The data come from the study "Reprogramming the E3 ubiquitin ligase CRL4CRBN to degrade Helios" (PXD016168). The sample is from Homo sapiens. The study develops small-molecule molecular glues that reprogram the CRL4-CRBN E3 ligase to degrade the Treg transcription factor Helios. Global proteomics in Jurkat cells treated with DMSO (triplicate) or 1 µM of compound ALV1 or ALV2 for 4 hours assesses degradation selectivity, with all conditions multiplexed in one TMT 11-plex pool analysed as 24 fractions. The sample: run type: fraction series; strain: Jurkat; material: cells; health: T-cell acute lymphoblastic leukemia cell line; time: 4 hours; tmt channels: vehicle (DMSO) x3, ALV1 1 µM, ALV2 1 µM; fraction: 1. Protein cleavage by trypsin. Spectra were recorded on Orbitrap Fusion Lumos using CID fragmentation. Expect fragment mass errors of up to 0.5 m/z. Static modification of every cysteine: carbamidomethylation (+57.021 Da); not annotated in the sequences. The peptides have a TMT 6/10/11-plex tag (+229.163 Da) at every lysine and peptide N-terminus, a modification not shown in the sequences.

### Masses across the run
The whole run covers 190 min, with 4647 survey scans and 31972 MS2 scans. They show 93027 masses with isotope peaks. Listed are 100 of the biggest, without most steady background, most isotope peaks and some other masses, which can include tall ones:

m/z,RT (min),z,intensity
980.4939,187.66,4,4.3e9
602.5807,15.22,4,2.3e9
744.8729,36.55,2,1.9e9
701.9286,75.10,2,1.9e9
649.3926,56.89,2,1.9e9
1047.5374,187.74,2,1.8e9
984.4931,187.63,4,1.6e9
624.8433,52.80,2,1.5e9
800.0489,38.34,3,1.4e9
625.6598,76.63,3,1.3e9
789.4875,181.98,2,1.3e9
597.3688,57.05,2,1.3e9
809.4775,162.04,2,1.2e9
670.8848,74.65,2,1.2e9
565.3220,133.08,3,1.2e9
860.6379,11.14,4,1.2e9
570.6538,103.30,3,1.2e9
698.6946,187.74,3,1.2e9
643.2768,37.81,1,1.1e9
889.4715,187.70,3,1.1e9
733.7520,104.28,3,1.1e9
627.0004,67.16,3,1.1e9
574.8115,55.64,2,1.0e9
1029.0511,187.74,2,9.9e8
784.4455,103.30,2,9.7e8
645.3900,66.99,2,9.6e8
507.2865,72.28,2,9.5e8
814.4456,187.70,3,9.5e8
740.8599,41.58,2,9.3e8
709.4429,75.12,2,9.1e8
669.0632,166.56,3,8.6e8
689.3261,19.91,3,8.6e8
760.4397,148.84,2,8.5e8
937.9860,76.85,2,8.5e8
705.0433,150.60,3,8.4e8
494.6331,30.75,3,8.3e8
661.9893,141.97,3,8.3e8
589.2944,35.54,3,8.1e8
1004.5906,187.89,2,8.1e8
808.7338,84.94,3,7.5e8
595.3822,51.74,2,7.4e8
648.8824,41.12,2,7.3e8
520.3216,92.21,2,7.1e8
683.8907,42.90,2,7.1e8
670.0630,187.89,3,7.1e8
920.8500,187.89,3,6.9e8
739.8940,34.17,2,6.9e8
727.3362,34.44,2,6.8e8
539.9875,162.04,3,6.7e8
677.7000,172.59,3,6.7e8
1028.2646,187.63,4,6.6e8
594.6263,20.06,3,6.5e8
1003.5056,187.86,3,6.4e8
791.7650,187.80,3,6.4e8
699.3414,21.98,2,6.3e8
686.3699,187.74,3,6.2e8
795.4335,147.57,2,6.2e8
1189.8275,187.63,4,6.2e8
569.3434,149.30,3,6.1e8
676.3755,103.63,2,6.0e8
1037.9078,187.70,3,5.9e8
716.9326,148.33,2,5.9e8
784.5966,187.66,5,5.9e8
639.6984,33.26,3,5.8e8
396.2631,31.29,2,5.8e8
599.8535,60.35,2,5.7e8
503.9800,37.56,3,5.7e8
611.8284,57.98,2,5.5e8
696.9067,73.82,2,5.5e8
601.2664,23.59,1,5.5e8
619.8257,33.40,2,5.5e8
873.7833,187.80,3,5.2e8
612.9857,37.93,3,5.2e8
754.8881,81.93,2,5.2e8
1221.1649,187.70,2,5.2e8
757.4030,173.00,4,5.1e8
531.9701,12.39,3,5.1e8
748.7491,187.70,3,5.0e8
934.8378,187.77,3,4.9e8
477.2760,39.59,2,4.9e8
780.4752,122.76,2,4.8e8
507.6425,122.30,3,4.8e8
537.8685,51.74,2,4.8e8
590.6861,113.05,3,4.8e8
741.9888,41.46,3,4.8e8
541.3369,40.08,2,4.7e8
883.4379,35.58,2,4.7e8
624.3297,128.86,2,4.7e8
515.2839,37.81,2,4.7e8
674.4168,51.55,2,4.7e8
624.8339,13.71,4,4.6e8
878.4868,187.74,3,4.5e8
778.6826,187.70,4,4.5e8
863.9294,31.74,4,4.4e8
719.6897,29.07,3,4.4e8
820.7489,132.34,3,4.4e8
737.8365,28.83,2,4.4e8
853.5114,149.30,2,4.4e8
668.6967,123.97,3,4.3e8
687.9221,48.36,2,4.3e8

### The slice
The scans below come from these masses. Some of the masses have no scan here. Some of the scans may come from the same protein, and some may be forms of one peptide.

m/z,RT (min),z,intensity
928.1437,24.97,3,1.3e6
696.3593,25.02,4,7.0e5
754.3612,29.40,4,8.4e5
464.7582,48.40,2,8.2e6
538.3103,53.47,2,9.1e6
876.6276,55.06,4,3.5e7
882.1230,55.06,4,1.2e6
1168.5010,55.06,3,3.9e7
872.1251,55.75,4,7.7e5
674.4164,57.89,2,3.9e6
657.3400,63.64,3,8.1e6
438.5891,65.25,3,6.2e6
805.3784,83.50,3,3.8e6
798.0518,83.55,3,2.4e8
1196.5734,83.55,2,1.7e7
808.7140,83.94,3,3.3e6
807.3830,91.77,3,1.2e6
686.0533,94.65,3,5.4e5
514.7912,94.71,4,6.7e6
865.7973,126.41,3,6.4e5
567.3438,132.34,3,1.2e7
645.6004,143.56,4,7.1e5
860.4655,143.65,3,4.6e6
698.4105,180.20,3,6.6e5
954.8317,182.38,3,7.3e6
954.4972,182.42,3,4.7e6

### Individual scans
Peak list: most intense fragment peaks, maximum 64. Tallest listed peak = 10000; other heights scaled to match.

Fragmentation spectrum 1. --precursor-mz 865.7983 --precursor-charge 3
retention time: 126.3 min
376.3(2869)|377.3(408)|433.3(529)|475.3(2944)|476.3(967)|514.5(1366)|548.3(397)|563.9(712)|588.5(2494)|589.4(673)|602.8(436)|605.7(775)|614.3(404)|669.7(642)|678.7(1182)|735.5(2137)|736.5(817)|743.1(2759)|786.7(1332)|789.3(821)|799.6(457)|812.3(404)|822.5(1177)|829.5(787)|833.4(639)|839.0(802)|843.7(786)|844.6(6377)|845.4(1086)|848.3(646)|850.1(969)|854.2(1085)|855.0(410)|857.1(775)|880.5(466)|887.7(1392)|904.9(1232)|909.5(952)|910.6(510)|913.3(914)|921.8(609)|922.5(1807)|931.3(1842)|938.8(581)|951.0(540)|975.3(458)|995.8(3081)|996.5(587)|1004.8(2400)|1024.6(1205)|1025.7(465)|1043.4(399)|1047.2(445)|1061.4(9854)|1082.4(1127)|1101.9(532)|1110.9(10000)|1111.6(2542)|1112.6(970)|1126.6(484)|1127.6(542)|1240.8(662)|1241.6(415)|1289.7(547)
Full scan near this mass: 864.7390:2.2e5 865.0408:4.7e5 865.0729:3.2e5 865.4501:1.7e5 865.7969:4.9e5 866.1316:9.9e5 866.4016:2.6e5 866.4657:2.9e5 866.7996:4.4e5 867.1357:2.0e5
Proposed peptide: LHDSVVM[Oxidation]VTQESDSSFLVK (0.99)
Protein: Adipose-secreted signaling protein (ADISSP, Q9GZN8)
Peaks accounted for:
ion	m/z
y(1)	376.3
y(1) M+1	377.3
y(2)	475.3
y(2) M+1	476.3
b(7)++	514.5
b(8)++	563.9
y(3)	588.5
y(3) M+1	589.4
b(9)++	614.3
b(10)++	678.7
y(4)	735.5
y(4) M+1	736.5
b(11)++	743.1
b(12)++	786.7
y(5)	822.5
b(6)	880.5
b(14)++	887.7
y(6)	909.5
y(6) M+1	910.6
b(15)++	931.3
b(16)++	1004.8
y(7)	1024.6
y(7) M+1	1025.7
b(17)++	1061.4
b(18)++	1110.9
y(8)	1111.6
y(8) M+1	1112.6
b(8)	1126.6
y(9)	1240.8
y(9) M+1	1241.6

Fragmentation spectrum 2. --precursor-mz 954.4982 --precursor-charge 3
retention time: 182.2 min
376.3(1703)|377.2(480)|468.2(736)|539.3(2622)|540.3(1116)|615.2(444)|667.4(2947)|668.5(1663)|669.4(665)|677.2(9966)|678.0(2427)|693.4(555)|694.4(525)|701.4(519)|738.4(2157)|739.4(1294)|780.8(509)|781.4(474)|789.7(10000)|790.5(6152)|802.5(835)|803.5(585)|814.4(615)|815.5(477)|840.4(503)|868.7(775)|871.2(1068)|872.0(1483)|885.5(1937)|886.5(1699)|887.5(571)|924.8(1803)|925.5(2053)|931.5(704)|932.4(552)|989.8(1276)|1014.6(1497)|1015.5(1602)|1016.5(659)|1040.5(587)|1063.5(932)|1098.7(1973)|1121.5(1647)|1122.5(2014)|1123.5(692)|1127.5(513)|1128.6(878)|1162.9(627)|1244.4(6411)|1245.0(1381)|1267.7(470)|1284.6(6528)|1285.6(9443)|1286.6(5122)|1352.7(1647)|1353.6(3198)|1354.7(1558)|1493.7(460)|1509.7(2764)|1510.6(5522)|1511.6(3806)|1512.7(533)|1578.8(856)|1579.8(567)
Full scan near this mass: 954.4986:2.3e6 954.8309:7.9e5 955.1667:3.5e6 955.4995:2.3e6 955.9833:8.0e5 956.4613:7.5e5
Proposed peptide: ITQETFGDYPQPQLEFAQYK (0.99)
Protein: Centromere protein N (CENPN, Q96H22)
Peaks accounted for:
ion	m/z
y(1)	376.3
y(1) M+1	377.2
y(2)	539.3
y(2) M+1	540.3
y(3)	667.4
y(3) M+1	668.5
y(9)++	677.2
b(4)	701.4
y(4)	738.4
y(4) M+1	739.4
y(11)++	789.7
b(5)	802.5
y(12)++	871.2
y(5)	885.5
b(14)++	924.8
b(6)-H2O	931.5
y(6)	1014.6
b(8)	1121.5
y(7)	1127.5
b(9)	1284.6
y(9)	1352.7
b(11)	1509.7

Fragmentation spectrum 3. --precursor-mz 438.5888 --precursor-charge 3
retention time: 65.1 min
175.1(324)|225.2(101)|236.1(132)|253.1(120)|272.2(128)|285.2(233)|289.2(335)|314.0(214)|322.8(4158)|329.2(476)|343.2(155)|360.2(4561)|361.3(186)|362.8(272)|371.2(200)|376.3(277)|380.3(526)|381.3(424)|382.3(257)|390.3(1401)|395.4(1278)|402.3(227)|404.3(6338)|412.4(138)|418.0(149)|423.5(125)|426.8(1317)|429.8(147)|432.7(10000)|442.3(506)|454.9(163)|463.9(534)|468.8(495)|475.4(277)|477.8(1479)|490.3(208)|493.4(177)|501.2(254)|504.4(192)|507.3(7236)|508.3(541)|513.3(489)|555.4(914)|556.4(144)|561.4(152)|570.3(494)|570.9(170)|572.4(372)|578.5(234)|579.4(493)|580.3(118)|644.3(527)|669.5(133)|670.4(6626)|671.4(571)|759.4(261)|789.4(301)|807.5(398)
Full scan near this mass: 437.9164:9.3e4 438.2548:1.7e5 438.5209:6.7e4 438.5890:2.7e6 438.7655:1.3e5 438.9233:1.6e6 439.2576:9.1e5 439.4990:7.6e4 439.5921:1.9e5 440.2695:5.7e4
Proposed peptide: VLLDHFANR (0.99)
Protein: Neurogenic locus notch homolog protein 1 (NOTCH1, P46531)
Peaks accounted for:
ion	m/z
y(1)	175.1
y(2)	289.2
y(5)++	322.8
b(1)	329.2
y(3)	360.2
y(3) M+1	361.3
y(6)++	380.3
b(5)-H2O++	395.4
b(5)++	404.3
p-H2O+++	432.7
b(2)	442.3
b(6)++	477.8
y(4)-NH3	490.3
y(4)	507.3
y(4) M+1	508.3
b(7)++	513.3
b(3)	555.4
b(3) M+1	556.4
b(8)++	570.3
y(5)	644.3
b(4)	670.4
b(4) M+1	671.4
y(6)	759.4
b(5)-H2O	789.4
b(5)	807.5

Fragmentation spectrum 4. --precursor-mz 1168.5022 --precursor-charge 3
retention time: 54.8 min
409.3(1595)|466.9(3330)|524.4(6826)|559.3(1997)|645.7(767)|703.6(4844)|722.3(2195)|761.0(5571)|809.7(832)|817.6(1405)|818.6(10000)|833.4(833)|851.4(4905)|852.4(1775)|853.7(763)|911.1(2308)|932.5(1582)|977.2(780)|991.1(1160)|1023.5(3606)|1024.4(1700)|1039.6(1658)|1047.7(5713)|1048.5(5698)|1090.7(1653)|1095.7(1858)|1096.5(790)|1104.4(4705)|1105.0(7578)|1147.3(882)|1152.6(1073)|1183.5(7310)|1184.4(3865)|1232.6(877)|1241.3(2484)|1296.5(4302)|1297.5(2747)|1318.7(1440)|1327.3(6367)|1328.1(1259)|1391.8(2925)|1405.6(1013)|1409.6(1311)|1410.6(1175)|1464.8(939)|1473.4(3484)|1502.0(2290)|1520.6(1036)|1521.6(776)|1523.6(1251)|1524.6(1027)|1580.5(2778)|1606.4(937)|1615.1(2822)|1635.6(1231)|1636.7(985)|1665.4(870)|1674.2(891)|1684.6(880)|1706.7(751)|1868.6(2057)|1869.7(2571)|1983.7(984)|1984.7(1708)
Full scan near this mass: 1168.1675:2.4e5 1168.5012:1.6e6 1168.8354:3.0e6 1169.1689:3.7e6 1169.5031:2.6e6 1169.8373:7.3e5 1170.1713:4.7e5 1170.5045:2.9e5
Proposed peptide: DKDDDGGEDDDANCNLICGDEYGPETR (0.99)
Protein: ATP-dependent RNA helicase A (DHX9, Q08211)
Peaks accounted for:
ion	m/z
b(3)++	409.3
b(4)++	466.9
b(5)++	524.4
y(5)	559.3
b(8)++	645.7
b(9)++	703.6
y(6)	722.3
b(10)++	761.0
b(3)	817.6
b(11)++	818.6
y(7)-H2O or y(14)-H2O++	833.4
y(7)	851.4
y(7) M+1	852.4
b(12)++	853.7
b(13)++	911.1
b(4)	932.5
b(14)++	991.1
y(9)	1023.5
y(9) M+1	1024.4
b(15)++ or b(5)	1047.7
b(16)++	1104.4
y(10)	1183.5
y(10) M+1	1184.4
b(18)++	1241.3
y(11)	1296.5
y(11) M+1	1297.5
b(20)++	1327.3
b(21)++	1391.8
b(9)	1405.6
y(12)	1409.6
y(12) M+1	1410.6
b(22)++	1473.4
b(23)++	1502.0
b(10)	1520.6
b(10) M+1	1521.6
y(13)	1523.6
y(13) M+1	1524.6
y(26)++	1580.5
b(25)++	1615.1
b(11)	1635.6
b(11) M+1	1636.7
b(26)++	1665.4
b(12)	1706.7
y(16)	1868.6
y(16) M+1	1869.7
y(17)	1983.7

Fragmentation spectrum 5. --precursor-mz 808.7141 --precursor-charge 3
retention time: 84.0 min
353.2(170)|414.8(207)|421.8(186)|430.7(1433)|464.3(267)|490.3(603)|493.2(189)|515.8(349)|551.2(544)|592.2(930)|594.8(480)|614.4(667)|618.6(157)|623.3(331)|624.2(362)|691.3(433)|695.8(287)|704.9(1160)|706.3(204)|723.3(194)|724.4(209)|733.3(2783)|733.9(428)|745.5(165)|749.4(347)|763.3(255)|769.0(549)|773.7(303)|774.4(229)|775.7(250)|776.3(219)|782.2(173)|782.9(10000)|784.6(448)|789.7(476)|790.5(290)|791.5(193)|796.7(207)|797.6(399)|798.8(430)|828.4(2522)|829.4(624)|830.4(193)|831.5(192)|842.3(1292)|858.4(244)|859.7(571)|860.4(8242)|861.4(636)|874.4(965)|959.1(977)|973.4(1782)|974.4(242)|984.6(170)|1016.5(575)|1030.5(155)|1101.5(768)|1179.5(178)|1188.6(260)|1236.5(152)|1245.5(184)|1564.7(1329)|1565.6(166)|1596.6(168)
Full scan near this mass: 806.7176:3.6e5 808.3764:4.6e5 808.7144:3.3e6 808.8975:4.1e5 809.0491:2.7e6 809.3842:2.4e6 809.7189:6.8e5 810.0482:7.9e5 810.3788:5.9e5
Proposed peptide: AENNSEVGASGYGVPGPTW[Dioxidation]DR (0.85)
Protein: ATP-dependent RNA helicase A (DHX9, Q08211)
Peaks accounted for:
ion	m/z
y(7)++	430.7
y(3)-H2O	490.3
y(4)-NH3	592.2
b(10)++	594.8
b(11)-H2O++	614.4
b(11)++	623.3
b(12)-H2O++	695.8
b(12)++	704.9
y(5)	706.3
b(13)-H2O++	724.4
b(13)++	733.3
y(6)	763.3
b(14)++	782.9
y(7)-H2O	842.3
y(7)	860.4
y(7) M+1	861.4
b(6)	874.4
b(18)++	959.1
b(7)	973.4
b(7) M+1	974.4
y(9)	1016.5
b(8)	1030.5
b(9)	1101.5
y(10)	1179.5
b(10)	1188.6
y(11)	1236.5
b(11)	1245.5
b(14)	1564.7
b(14) M+1	1565.6

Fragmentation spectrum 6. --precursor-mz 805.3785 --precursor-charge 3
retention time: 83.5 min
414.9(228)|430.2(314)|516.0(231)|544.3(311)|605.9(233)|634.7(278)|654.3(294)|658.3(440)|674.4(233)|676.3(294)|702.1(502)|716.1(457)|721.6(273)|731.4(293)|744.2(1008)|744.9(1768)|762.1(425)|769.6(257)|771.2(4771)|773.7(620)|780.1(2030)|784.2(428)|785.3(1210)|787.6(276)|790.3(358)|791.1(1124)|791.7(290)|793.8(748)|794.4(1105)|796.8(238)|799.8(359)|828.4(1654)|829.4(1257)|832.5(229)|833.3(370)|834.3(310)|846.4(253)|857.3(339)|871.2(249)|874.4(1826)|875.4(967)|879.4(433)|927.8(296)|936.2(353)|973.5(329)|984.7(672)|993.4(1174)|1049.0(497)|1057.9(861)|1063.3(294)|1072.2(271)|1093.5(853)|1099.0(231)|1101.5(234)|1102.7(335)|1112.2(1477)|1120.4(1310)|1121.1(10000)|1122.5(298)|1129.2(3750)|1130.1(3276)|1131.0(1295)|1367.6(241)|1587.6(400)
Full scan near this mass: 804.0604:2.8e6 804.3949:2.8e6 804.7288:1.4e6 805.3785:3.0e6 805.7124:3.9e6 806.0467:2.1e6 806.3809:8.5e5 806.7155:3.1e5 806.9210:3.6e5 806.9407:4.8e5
Proposed peptide: not identified

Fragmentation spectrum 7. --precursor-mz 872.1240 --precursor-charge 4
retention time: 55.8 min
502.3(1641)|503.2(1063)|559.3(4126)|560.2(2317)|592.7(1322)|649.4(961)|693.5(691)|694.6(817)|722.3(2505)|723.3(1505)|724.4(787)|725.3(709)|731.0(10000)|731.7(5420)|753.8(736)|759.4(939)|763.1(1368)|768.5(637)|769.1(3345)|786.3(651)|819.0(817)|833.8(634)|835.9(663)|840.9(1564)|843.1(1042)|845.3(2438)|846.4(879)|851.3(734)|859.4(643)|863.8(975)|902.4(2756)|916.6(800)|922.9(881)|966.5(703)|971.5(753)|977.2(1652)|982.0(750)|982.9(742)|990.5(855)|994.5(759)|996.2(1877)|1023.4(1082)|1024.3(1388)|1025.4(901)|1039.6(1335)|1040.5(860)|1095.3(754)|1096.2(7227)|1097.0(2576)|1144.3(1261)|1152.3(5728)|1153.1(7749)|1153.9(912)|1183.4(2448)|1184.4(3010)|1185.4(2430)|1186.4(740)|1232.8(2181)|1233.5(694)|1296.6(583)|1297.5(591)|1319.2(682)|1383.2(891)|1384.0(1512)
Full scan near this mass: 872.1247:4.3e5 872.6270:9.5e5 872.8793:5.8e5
Proposed peptide: unknown

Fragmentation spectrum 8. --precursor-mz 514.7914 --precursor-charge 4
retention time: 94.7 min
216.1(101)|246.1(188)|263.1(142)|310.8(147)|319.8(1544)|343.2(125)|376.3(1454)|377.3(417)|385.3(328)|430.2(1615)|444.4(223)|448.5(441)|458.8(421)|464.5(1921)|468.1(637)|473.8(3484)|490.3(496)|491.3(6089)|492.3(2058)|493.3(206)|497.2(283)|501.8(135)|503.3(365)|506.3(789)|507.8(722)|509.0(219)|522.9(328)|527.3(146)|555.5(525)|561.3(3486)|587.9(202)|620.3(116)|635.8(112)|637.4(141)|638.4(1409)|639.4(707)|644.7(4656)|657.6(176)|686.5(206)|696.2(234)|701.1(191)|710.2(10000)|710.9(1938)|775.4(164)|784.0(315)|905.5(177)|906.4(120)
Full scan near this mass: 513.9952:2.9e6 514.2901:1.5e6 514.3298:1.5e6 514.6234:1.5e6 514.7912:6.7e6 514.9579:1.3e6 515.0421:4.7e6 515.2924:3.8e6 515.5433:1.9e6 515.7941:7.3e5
Proposed peptide: IVSHTHLGVNMFDK (0.98)
Protein: HAUS augmin-like complex subunit 6 (HAUS6, Q7Z4H7)
Peaks accounted for:
ion	m/z
y(3)++	319.8
y(1)	376.3
y(1) M+1	377.3
y(4)++	385.3
b(10)+++	430.2
y(10)+++	464.5
b(11)+++	473.8
y(2)	491.3
y(2) M+1	492.3
b(13)+++	561.3
y(3)	638.4
y(3) M+1	639.4
b(10)++	644.7
b(11)++	710.2

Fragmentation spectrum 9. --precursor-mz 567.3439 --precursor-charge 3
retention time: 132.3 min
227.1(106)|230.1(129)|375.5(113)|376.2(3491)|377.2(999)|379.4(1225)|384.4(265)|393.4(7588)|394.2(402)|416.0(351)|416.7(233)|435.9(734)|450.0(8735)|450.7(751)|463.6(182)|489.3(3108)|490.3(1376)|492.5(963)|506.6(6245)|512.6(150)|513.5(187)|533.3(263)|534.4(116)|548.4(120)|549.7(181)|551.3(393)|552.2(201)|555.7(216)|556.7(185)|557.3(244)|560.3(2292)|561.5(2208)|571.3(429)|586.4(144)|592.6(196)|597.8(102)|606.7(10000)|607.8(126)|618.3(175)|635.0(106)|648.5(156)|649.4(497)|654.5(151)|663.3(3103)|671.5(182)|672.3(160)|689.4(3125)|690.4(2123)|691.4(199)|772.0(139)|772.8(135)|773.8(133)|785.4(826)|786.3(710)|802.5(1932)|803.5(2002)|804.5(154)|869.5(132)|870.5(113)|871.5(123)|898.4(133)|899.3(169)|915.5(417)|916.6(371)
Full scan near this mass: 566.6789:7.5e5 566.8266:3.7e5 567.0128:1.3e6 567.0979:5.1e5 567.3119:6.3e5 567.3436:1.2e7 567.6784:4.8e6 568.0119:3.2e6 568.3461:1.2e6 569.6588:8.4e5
Proposed peptide: FSSPHLLEALK (0.99)
Protein: Centromere protein N (CENPN, Q96H22)
Peaks accounted for:
ion	m/z
y(1)	376.2
b(5)++	393.4
b(6)++	450.0
y(2)	489.3
y(2) M+1	490.3
b(7)++	506.6
b(3)-H2O	533.3
b(3)-H2O M+1	534.4
b(3)	551.3
y(3)	560.3
b(8)++	571.3
b(9)++	606.7
b(10)++	663.3
y(4)	689.4
b(5)	785.4
y(5)	802.5
y(6)	915.5

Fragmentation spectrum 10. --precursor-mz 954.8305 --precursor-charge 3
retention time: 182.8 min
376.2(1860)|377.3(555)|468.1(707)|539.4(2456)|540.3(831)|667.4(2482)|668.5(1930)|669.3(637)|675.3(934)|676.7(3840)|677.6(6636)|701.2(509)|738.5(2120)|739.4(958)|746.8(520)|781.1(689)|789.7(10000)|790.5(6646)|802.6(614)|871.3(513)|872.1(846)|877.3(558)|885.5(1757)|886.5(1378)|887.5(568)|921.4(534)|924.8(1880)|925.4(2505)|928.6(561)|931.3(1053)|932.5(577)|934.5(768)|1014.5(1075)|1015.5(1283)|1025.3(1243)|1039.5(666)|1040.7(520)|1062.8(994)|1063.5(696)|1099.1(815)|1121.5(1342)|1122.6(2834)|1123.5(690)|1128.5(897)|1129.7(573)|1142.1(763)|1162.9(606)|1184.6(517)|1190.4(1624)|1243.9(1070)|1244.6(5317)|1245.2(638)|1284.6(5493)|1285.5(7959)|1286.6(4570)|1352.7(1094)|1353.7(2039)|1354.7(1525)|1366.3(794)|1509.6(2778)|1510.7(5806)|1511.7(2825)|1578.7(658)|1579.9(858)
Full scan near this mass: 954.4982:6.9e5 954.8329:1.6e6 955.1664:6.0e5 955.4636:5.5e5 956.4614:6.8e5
Proposed peptide: ITQETFGDYPQPQLEFAQYK at M+1 (0.70); ITQETFGDYPQPQLEFAQ[Deamidated]YK (0.20); ITQETFGDYPQPQ[Deamidated]LEFAQYK (0.05); ITQETFGDYPQ[Deamidated]PQLEFAQYK (0.05)
The extra dalton could be deamidation or an isotope peak.
Protein: Centromere protein N (CENPN, Q96H22)
Peaks accounted for, assuming the first:
ion	m/z
y(1)	376.2
y(1) M+1	377.3
y(2)	539.4
y(2) M+1	540.3
y(3)	667.4
y(9)++	676.7
b(4)	701.2
y(4)	738.5
y(4) M+1	739.4
y(11)++	789.7
b(5)	802.6
y(5)	885.5
a(6)	921.4
b(14)++	924.8
y(13)++	928.6
y(6)	1014.5
b(16)++	1062.8
b(8)	1121.5
b(19)++	1243.9
b(9)	1284.6
y(9)	1352.7
b(11)	1509.6

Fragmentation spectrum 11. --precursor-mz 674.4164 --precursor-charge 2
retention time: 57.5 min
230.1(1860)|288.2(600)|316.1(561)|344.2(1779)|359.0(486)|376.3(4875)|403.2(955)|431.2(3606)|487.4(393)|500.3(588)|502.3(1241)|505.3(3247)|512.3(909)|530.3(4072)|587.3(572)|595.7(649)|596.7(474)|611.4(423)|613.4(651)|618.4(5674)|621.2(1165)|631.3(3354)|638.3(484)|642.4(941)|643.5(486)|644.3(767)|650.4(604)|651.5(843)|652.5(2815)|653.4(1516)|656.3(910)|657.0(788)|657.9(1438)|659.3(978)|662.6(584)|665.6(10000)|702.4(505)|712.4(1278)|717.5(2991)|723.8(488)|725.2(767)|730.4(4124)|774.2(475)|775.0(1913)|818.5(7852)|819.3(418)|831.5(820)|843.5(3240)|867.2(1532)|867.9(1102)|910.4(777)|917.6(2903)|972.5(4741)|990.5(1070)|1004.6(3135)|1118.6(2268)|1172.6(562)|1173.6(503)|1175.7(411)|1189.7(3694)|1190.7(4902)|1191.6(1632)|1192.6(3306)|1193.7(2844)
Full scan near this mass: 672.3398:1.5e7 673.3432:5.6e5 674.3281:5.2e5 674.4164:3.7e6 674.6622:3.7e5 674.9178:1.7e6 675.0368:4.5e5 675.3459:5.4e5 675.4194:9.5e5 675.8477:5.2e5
Proposed peptide: NSVTVLEK (0.99)
Protein: HAUS augmin-like complex subunit 6 (HAUS6, Q7Z4H7)
Peaks accounted for:
ion	m/z
a(1)	316.1
b(1)	344.2
y(1)	376.3
a(2)	403.2
b(2)	431.2
y(2)-H2O	487.4
a(3)	502.3
y(2)	505.3
b(3)-H2O	512.3
b(3)	530.3
b(4)-H2O	613.4
y(3)	618.4
b(4)	631.3
p-H2O++	665.6
a(5)	702.4
b(5)-H2O	712.4
y(4)	717.5
b(5)	730.4
y(5)	818.5
y(5) M+1	819.3
b(6)	843.5
y(6)	917.6
b(7)	972.5
y(7)	1004.6

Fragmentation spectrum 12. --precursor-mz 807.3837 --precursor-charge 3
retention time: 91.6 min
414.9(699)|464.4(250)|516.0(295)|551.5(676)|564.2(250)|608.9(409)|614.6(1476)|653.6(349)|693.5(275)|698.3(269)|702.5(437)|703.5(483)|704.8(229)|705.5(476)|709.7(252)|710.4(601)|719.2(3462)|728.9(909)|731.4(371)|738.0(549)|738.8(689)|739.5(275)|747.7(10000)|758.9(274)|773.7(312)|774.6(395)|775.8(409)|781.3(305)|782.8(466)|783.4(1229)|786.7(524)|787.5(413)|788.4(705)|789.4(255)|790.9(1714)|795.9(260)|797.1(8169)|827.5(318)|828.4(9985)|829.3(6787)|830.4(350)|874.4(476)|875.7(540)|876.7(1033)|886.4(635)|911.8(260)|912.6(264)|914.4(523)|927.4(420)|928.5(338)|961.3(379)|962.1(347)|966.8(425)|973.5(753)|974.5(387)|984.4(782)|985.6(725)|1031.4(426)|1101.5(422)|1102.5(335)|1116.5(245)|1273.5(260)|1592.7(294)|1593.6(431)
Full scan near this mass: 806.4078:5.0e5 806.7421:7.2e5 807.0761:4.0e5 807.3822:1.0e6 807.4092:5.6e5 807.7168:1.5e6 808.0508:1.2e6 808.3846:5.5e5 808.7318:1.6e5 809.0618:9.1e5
Proposed peptide: AENNSEVGAS[Formyl]GYGVPGPTWDR (0.40)
Protein: ATP-dependent RNA helicase A (DHX9, Q08211), if the peptide is right
Peaks accounted for:
ion	m/z
b(10)++	608.9
b(12)++	719.2
y(6)	731.4
b(13)++	747.7
b(14)++	797.1
y(7)	828.4
y(7) M+1	829.3
b(6)	874.4
y(8)	927.4
b(7)	973.5
b(7) M+1	974.5
y(9)	984.4
b(9)	1101.5
b(9) M+1	1102.5
b(11)	1273.5
b(14)	1592.7

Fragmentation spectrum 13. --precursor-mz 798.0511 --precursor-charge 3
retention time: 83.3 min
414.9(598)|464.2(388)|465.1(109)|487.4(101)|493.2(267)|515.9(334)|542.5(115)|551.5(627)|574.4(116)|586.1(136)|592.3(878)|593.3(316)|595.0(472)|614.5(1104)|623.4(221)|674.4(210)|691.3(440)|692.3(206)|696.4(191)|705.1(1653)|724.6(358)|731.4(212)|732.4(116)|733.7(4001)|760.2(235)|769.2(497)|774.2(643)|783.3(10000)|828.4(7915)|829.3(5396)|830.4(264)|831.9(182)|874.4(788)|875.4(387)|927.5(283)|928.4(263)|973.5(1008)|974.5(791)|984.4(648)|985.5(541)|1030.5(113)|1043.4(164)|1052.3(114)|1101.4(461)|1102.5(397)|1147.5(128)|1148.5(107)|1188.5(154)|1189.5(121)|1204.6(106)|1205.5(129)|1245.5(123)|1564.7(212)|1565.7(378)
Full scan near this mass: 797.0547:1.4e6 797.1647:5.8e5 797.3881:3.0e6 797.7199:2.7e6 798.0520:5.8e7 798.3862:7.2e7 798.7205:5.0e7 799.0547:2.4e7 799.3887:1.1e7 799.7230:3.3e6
Against scan 5, the neutral mass is about 31.99 Da lighter. Shared peaks include scan 5's b(7), b(9), b(10)++, b(11)++, b(12)++, b(13)++, b(14) and b(14)++. Moved by the same mass, divided by the ion's charge: scan 5's y(5) to 674.4, y(6) to 731.4, y(7) to 828.4, y(7)++ to 414.9, y(9) to 984.4.
Proposed peptide: AENNSEVGASGYGVPGPTWDR (0.99)
Protein: ATP-dependent RNA helicase A (DHX9, Q08211)
Peaks accounted for:
ion	m/z
y(7)++	414.9
y(8)++	464.2
b(10)++	595.0
b(11)-H2O++	614.5
b(11)++	623.4
y(5)	674.4
b(12)++	705.1
y(6)	731.4
y(6) M+1	732.4
b(13)++	733.7
b(14)++	783.3
y(7)	828.4
y(7) M+1	829.3
b(6)	874.4
b(6) M+1	875.4
y(8)	927.5
b(7)	973.5
b(7) M+1	974.5
y(9)	984.4
b(9)	1101.4
b(9) M+1	1102.5
y(10)	1147.5
y(10) M+1	1148.5
y(11)	1204.6
b(14)	1564.7

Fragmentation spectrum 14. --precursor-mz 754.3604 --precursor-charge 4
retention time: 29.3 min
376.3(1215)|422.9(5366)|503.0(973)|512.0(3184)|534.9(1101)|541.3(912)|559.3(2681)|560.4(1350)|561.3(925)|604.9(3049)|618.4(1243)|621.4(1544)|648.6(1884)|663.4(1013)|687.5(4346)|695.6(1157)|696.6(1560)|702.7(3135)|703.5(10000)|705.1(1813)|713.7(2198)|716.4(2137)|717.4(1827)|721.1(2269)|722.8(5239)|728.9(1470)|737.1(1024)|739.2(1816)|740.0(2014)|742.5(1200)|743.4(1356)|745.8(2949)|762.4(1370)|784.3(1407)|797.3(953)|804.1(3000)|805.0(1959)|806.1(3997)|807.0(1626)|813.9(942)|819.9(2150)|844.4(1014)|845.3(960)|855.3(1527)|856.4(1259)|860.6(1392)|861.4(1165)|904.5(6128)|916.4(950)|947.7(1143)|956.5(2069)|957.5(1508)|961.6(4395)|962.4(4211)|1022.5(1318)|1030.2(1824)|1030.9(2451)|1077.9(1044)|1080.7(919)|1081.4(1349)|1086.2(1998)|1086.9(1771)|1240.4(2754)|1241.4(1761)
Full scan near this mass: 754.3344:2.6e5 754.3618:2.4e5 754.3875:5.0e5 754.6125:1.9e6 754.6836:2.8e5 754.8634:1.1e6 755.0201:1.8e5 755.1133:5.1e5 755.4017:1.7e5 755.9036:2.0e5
Proposed peptide: GNASPGAATHDSLSDYGPQDSRPTPMR (0.99)
Protein: Transcription factor 20 (TCF20, Q9UGU0)
Peaks accounted for:
ion	m/z
y(7)++	422.9
b(4)-H2O	541.3
b(4)	559.3
b(11)++	604.9
y(11)++	621.4
b(12)++	648.6
y(18)+++	687.5
b(13)++	705.1
b(7)	784.3
y(14)++	804.1
b(15)++	806.1
y(7)	844.4
b(8)	855.3
y(15)++	860.6
b(9)	956.5
b(9) M+1	957.5
y(17)++	961.6
y(18)++	1030.2
y(19)++	1080.7
b(20)++	1086.2

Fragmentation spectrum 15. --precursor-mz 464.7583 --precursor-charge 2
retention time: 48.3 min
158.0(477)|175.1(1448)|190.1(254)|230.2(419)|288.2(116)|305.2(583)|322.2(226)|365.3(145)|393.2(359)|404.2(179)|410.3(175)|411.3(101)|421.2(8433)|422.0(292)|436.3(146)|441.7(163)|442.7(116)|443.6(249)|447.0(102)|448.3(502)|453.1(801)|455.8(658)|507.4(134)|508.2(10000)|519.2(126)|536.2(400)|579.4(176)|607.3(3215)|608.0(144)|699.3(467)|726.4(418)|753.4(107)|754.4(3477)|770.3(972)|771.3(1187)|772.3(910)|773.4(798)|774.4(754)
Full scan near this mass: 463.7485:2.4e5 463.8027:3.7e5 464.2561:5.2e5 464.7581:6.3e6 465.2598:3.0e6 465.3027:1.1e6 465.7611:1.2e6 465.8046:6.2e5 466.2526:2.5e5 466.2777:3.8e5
Proposed peptide: unassigned

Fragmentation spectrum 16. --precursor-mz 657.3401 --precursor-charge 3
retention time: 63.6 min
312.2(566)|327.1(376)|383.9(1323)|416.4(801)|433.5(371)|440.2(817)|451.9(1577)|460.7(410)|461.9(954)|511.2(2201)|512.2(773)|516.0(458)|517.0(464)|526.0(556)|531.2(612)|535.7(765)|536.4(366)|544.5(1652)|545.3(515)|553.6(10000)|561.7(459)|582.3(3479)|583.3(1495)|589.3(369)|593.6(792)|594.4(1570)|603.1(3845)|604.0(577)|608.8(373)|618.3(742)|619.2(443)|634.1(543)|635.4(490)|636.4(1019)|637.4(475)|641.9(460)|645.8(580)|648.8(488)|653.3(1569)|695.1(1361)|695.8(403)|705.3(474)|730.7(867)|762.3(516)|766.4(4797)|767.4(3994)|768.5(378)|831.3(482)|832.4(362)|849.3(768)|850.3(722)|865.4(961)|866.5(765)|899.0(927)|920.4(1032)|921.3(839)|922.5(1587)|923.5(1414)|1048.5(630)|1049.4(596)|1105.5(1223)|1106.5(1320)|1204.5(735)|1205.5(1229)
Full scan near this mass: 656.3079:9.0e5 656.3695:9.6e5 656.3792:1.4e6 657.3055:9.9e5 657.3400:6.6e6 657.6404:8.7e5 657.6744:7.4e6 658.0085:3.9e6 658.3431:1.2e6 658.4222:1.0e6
Proposed peptide: DWSSGSAQGVIAAAQHR (0.99)
Protein: Transcription factor 20 (TCF20, Q9UGU0)
Peaks accounted for:
ion	m/z
y(2)	312.2
y(6)++	327.1
y(7)++	383.9
y(3)	440.2
y(14)+++	451.9
y(9)++	461.9
y(4)	511.2
y(4) M+1	512.2
y(10)++	526.0
b(2)	531.2
b(9)-H2O++	544.5
b(9)++	553.6
y(5)	582.3
y(5) M+1	583.3
b(10)++	603.1
b(3)	618.3
y(6)-H2O	635.4
y(6)-NH3	636.4
y(6)-NH3 M+1	637.4
y(6)	653.3
b(12)++	695.1
b(4)	705.3
b(13)++	730.7
b(5)	762.3
y(7)	766.4
b(6)-H2O	831.3
b(6)	849.3
y(8)	865.4
b(7)	920.4
y(9)	922.5
b(8)	1048.5
b(9)	1105.5
b(10)	1204.5

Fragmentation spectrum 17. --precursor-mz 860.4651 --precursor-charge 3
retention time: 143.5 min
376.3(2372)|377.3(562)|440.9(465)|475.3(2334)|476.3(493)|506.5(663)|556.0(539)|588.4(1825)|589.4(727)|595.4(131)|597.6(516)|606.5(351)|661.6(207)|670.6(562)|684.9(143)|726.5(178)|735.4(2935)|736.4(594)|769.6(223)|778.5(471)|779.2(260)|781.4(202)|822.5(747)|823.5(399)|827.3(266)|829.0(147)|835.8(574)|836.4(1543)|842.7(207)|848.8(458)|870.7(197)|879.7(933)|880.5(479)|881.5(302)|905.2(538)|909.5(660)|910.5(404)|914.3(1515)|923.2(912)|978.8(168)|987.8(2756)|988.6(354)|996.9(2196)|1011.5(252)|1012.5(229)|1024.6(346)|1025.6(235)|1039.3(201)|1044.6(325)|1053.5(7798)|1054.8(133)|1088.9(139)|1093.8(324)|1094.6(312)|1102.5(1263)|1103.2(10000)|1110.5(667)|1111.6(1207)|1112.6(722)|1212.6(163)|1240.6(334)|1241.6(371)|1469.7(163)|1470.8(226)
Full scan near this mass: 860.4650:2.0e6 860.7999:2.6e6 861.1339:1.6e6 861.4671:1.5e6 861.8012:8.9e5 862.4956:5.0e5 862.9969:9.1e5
Relative to scan 1, the neutral mass is about 16.00 Da lighter. The peaks in common include scan 1's y(1), y(2), y(3), y(5), y(6), y(7), y(8) and y(9). Shifted by that mass, divided by the ion's charge: that scan's b(8) to 1110.5, b(9)++ to 606.5, b(12)++ to 778.5, b(14)++ to 879.7, b(15)++ to 923.2.
Proposed peptide: LHDSVVMVTQESDSSFLVK (0.99)
Protein: Adipose-secreted signaling protein (ADISSP, Q9GZN8)
Peaks accounted for:
ion	m/z
y(1)	376.3
y(1) M+1	377.3
b(6)++	440.9
y(2)	475.3
y(2) M+1	476.3
y(3)	588.4
y(3) M+1	589.4
b(9)++	606.5
b(12)++	778.5
b(5)	781.4
y(5)	822.5
y(5) M+1	823.5
b(13)++	835.8
b(14)++	879.7
b(6)	880.5
b(6) M+1	881.5
y(6)	909.5
y(6) M+1	910.5
b(15)-H2O++ or b(15)-NH3++	914.3
b(15)++	923.2
b(16)-H2O++ or b(16)-NH3++	987.8
b(16)++	996.9
b(7)	1011.5
y(7)	1024.6
y(7) M+1	1025.6
b(17)++	1053.5
b(18)++	1102.5
b(8)	1110.5
y(8)	1111.6
y(8) M+1	1112.6
y(9)	1240.6
y(11)	1469.7

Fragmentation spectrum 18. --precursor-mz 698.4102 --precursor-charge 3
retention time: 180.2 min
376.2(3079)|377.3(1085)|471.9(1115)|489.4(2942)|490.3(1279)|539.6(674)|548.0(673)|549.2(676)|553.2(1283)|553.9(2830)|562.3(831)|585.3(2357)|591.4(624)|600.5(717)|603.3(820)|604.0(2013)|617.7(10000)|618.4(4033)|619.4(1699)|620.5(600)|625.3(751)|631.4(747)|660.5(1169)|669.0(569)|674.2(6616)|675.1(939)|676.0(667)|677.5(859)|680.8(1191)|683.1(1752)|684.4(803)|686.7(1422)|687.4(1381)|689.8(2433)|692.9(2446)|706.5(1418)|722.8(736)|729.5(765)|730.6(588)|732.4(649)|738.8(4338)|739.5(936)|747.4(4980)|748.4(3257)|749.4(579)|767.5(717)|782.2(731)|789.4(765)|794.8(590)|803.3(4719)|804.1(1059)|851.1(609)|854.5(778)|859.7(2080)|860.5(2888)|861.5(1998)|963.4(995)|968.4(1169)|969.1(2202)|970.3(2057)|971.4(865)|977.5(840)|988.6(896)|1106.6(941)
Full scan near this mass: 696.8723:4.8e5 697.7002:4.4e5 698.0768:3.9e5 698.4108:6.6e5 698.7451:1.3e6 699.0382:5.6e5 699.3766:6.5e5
Proposed peptide: RPFFSLQQIEELK (0.99)
Protein: Zinc finger protein 335 (ZNF335, Q9H4Z2)
Peaks accounted for:
ion	m/z
y(1)	376.2
y(1) M+1	377.3
y(2)	489.4
y(2) M+1	490.3
b(7)++	553.2
b(8)++	617.7
y(3)	618.4
y(3) M+1	619.4
b(9)++	674.2
y(10)++	732.4
b(10)++	738.8
y(4)	747.4
b(11)++	803.3
y(12)++	854.5
b(12)++	859.7
y(5)	860.5
y(5) M+1	861.5
b(6)	977.5
y(6)	988.6

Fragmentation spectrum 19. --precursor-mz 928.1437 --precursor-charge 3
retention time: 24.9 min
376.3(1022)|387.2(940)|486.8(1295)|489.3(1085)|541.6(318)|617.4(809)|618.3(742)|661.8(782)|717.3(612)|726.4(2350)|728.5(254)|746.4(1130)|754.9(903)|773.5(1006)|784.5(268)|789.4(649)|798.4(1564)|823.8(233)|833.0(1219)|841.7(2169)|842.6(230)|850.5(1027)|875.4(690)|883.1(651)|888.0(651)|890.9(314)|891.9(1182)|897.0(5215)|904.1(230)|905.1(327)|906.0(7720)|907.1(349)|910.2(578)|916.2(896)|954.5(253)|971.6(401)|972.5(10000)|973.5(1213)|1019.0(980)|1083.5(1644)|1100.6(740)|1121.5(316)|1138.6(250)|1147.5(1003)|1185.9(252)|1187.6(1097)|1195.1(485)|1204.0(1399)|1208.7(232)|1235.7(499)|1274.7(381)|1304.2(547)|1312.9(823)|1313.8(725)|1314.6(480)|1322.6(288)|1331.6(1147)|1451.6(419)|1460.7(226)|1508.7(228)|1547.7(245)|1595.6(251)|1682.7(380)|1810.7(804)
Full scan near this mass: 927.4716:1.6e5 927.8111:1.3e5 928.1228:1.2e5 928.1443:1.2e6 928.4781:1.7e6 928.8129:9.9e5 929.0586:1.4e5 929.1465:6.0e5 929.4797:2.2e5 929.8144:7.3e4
Proposed peptide: KADSCTNSEGSSQPEEQLK (0.99)
Protein: Transcription factor 20 (TCF20, Q9UGU0)
Peaks accounted for:
ion	m/z
y(1)	376.3
b(3)++	387.2
y(6)++	486.8
y(2)	489.3
y(3)	617.4
b(8)++	661.8
b(9)-H2O++	717.3
b(9)++	726.4
y(4)-H2O	728.5
y(4)	746.4
b(10)++	754.9
b(3)	773.5
b(11)-H2O++	789.4
b(11)++	798.4
b(12)-H2O++	833.0
b(12)++	841.7
y(5)	875.4
b(13)-H2O++	897.0
b(13)++	906.0
y(6)	972.5
y(6) M+1	973.5
b(15)++	1019.0
b(16)++	1083.5
y(7)	1100.6
b(6)	1121.5
b(17)-H2O++	1138.6
b(17)++	1147.5
y(8)	1187.6
b(18)-H2O++	1195.1
b(18)++	1204.0
b(7)	1235.7
y(9)	1274.7
b(8)	1322.6
y(10)	1331.6
b(9)	1451.6
y(11)	1460.7
b(10)	1508.7
y(12)	1547.7
b(11)	1595.6
b(12)	1682.7
b(13)	1810.7

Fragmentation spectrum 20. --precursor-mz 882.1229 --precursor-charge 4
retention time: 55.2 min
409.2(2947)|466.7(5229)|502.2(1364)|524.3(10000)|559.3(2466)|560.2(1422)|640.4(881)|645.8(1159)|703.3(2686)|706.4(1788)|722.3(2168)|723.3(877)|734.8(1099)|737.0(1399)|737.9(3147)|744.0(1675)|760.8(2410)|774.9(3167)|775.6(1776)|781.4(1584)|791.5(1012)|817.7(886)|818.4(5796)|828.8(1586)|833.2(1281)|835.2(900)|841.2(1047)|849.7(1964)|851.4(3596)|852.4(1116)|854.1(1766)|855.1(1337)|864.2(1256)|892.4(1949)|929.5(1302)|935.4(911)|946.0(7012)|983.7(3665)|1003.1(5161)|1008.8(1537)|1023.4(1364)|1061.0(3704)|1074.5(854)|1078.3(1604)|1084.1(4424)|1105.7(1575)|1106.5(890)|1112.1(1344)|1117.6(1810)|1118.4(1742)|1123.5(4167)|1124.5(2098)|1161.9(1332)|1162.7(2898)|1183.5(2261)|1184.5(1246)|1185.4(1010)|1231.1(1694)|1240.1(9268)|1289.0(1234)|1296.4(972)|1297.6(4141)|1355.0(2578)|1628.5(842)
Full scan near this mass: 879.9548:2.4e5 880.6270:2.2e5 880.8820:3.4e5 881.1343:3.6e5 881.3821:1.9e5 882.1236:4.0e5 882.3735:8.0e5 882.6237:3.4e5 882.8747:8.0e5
Proposed peptide: unassigned

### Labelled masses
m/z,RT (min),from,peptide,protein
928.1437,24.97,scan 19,KADSCTNSEGSSQPEEQLK,TCF20
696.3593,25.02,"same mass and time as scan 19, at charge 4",KADSCTNSEGSSQPEEQLK,TCF20
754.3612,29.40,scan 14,GNASPGAATHDSLSDYGPQDSRPTPMR,TCF20
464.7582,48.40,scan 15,not assigned,-
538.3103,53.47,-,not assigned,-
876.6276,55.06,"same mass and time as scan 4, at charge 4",DKDDDGGEDDDANCNLICGDEYGPETR,DHX9
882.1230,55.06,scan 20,not assigned,-
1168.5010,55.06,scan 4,DKDDDGGEDDDANCNLICGDEYGPETR,DHX9
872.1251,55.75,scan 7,not assigned,-
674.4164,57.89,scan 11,NSVTVLEK,HAUS6
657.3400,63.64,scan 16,DWSSGSAQGVIAAAQHR,TCF20
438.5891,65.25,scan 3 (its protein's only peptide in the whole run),VLLDHFANR,NOTCH1 (rests on one peptide)
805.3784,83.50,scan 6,not assigned,-
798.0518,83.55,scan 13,AENNSEVGASGYGVPGPTWDR,DHX9
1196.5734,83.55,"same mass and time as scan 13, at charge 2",AENNSEVGASGYGVPGPTWDR,DHX9
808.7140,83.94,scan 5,AENNSEVGASGYGVPGPTW[Dioxidation]DR,DHX9
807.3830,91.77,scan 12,AENNSEVGAS[Formyl]GYGVPGPTWDR (only a guess),"DHX9, if the peptide is right"
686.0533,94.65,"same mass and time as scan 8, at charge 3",IVSHTHLGVNMFDK,HAUS6
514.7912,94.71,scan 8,IVSHTHLGVNMFDK,HAUS6
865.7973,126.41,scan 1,LHDSVVM[Oxidation]VTQESDSSFLVK,ADISSP
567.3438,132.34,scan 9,FSSPHLLEALK,CENPN
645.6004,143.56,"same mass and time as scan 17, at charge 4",LHDSVVMVTQESDSSFLVK,ADISSP
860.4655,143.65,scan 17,LHDSVVMVTQESDSSFLVK,ADISSP
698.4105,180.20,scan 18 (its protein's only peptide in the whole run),RPFFSLQQIEELK,ZNF335 (rests on one peptide)
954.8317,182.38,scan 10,ITQETFGDYPQPQLEFAQYK at M+1 (uncertain),CENPN
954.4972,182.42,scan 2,ITQETFGDYPQPQLEFAQYK,CENPN

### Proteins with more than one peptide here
- Scans 2, 9 and 10: 2 peptides of Centromere protein N (CENPN, Q96H22). These scans cover residues 251-270 and 297-307 of its 339 residues.
- Scans 4, 5 and 13: 2 peptides of ATP-dependent RNA helicase A (DHX9, Q08211). These scans cover residues 121-141 and 595-621 of its 1270 residues. Scan 12 may belong here too.
- Scans 8 and 11: 2 peptides of HAUS augmin-like complex subunit 6 (HAUS6, Q7Z4H7). These scans cover residues 35-48 and 474-481 of its 955 residues.
- Scans 14, 16 and 19: 3 peptides of Transcription factor 20 (TCF20, Q9UGU0). These scans cover residues 494-512, 963-989 and 1099-1115 of its 1960 residues.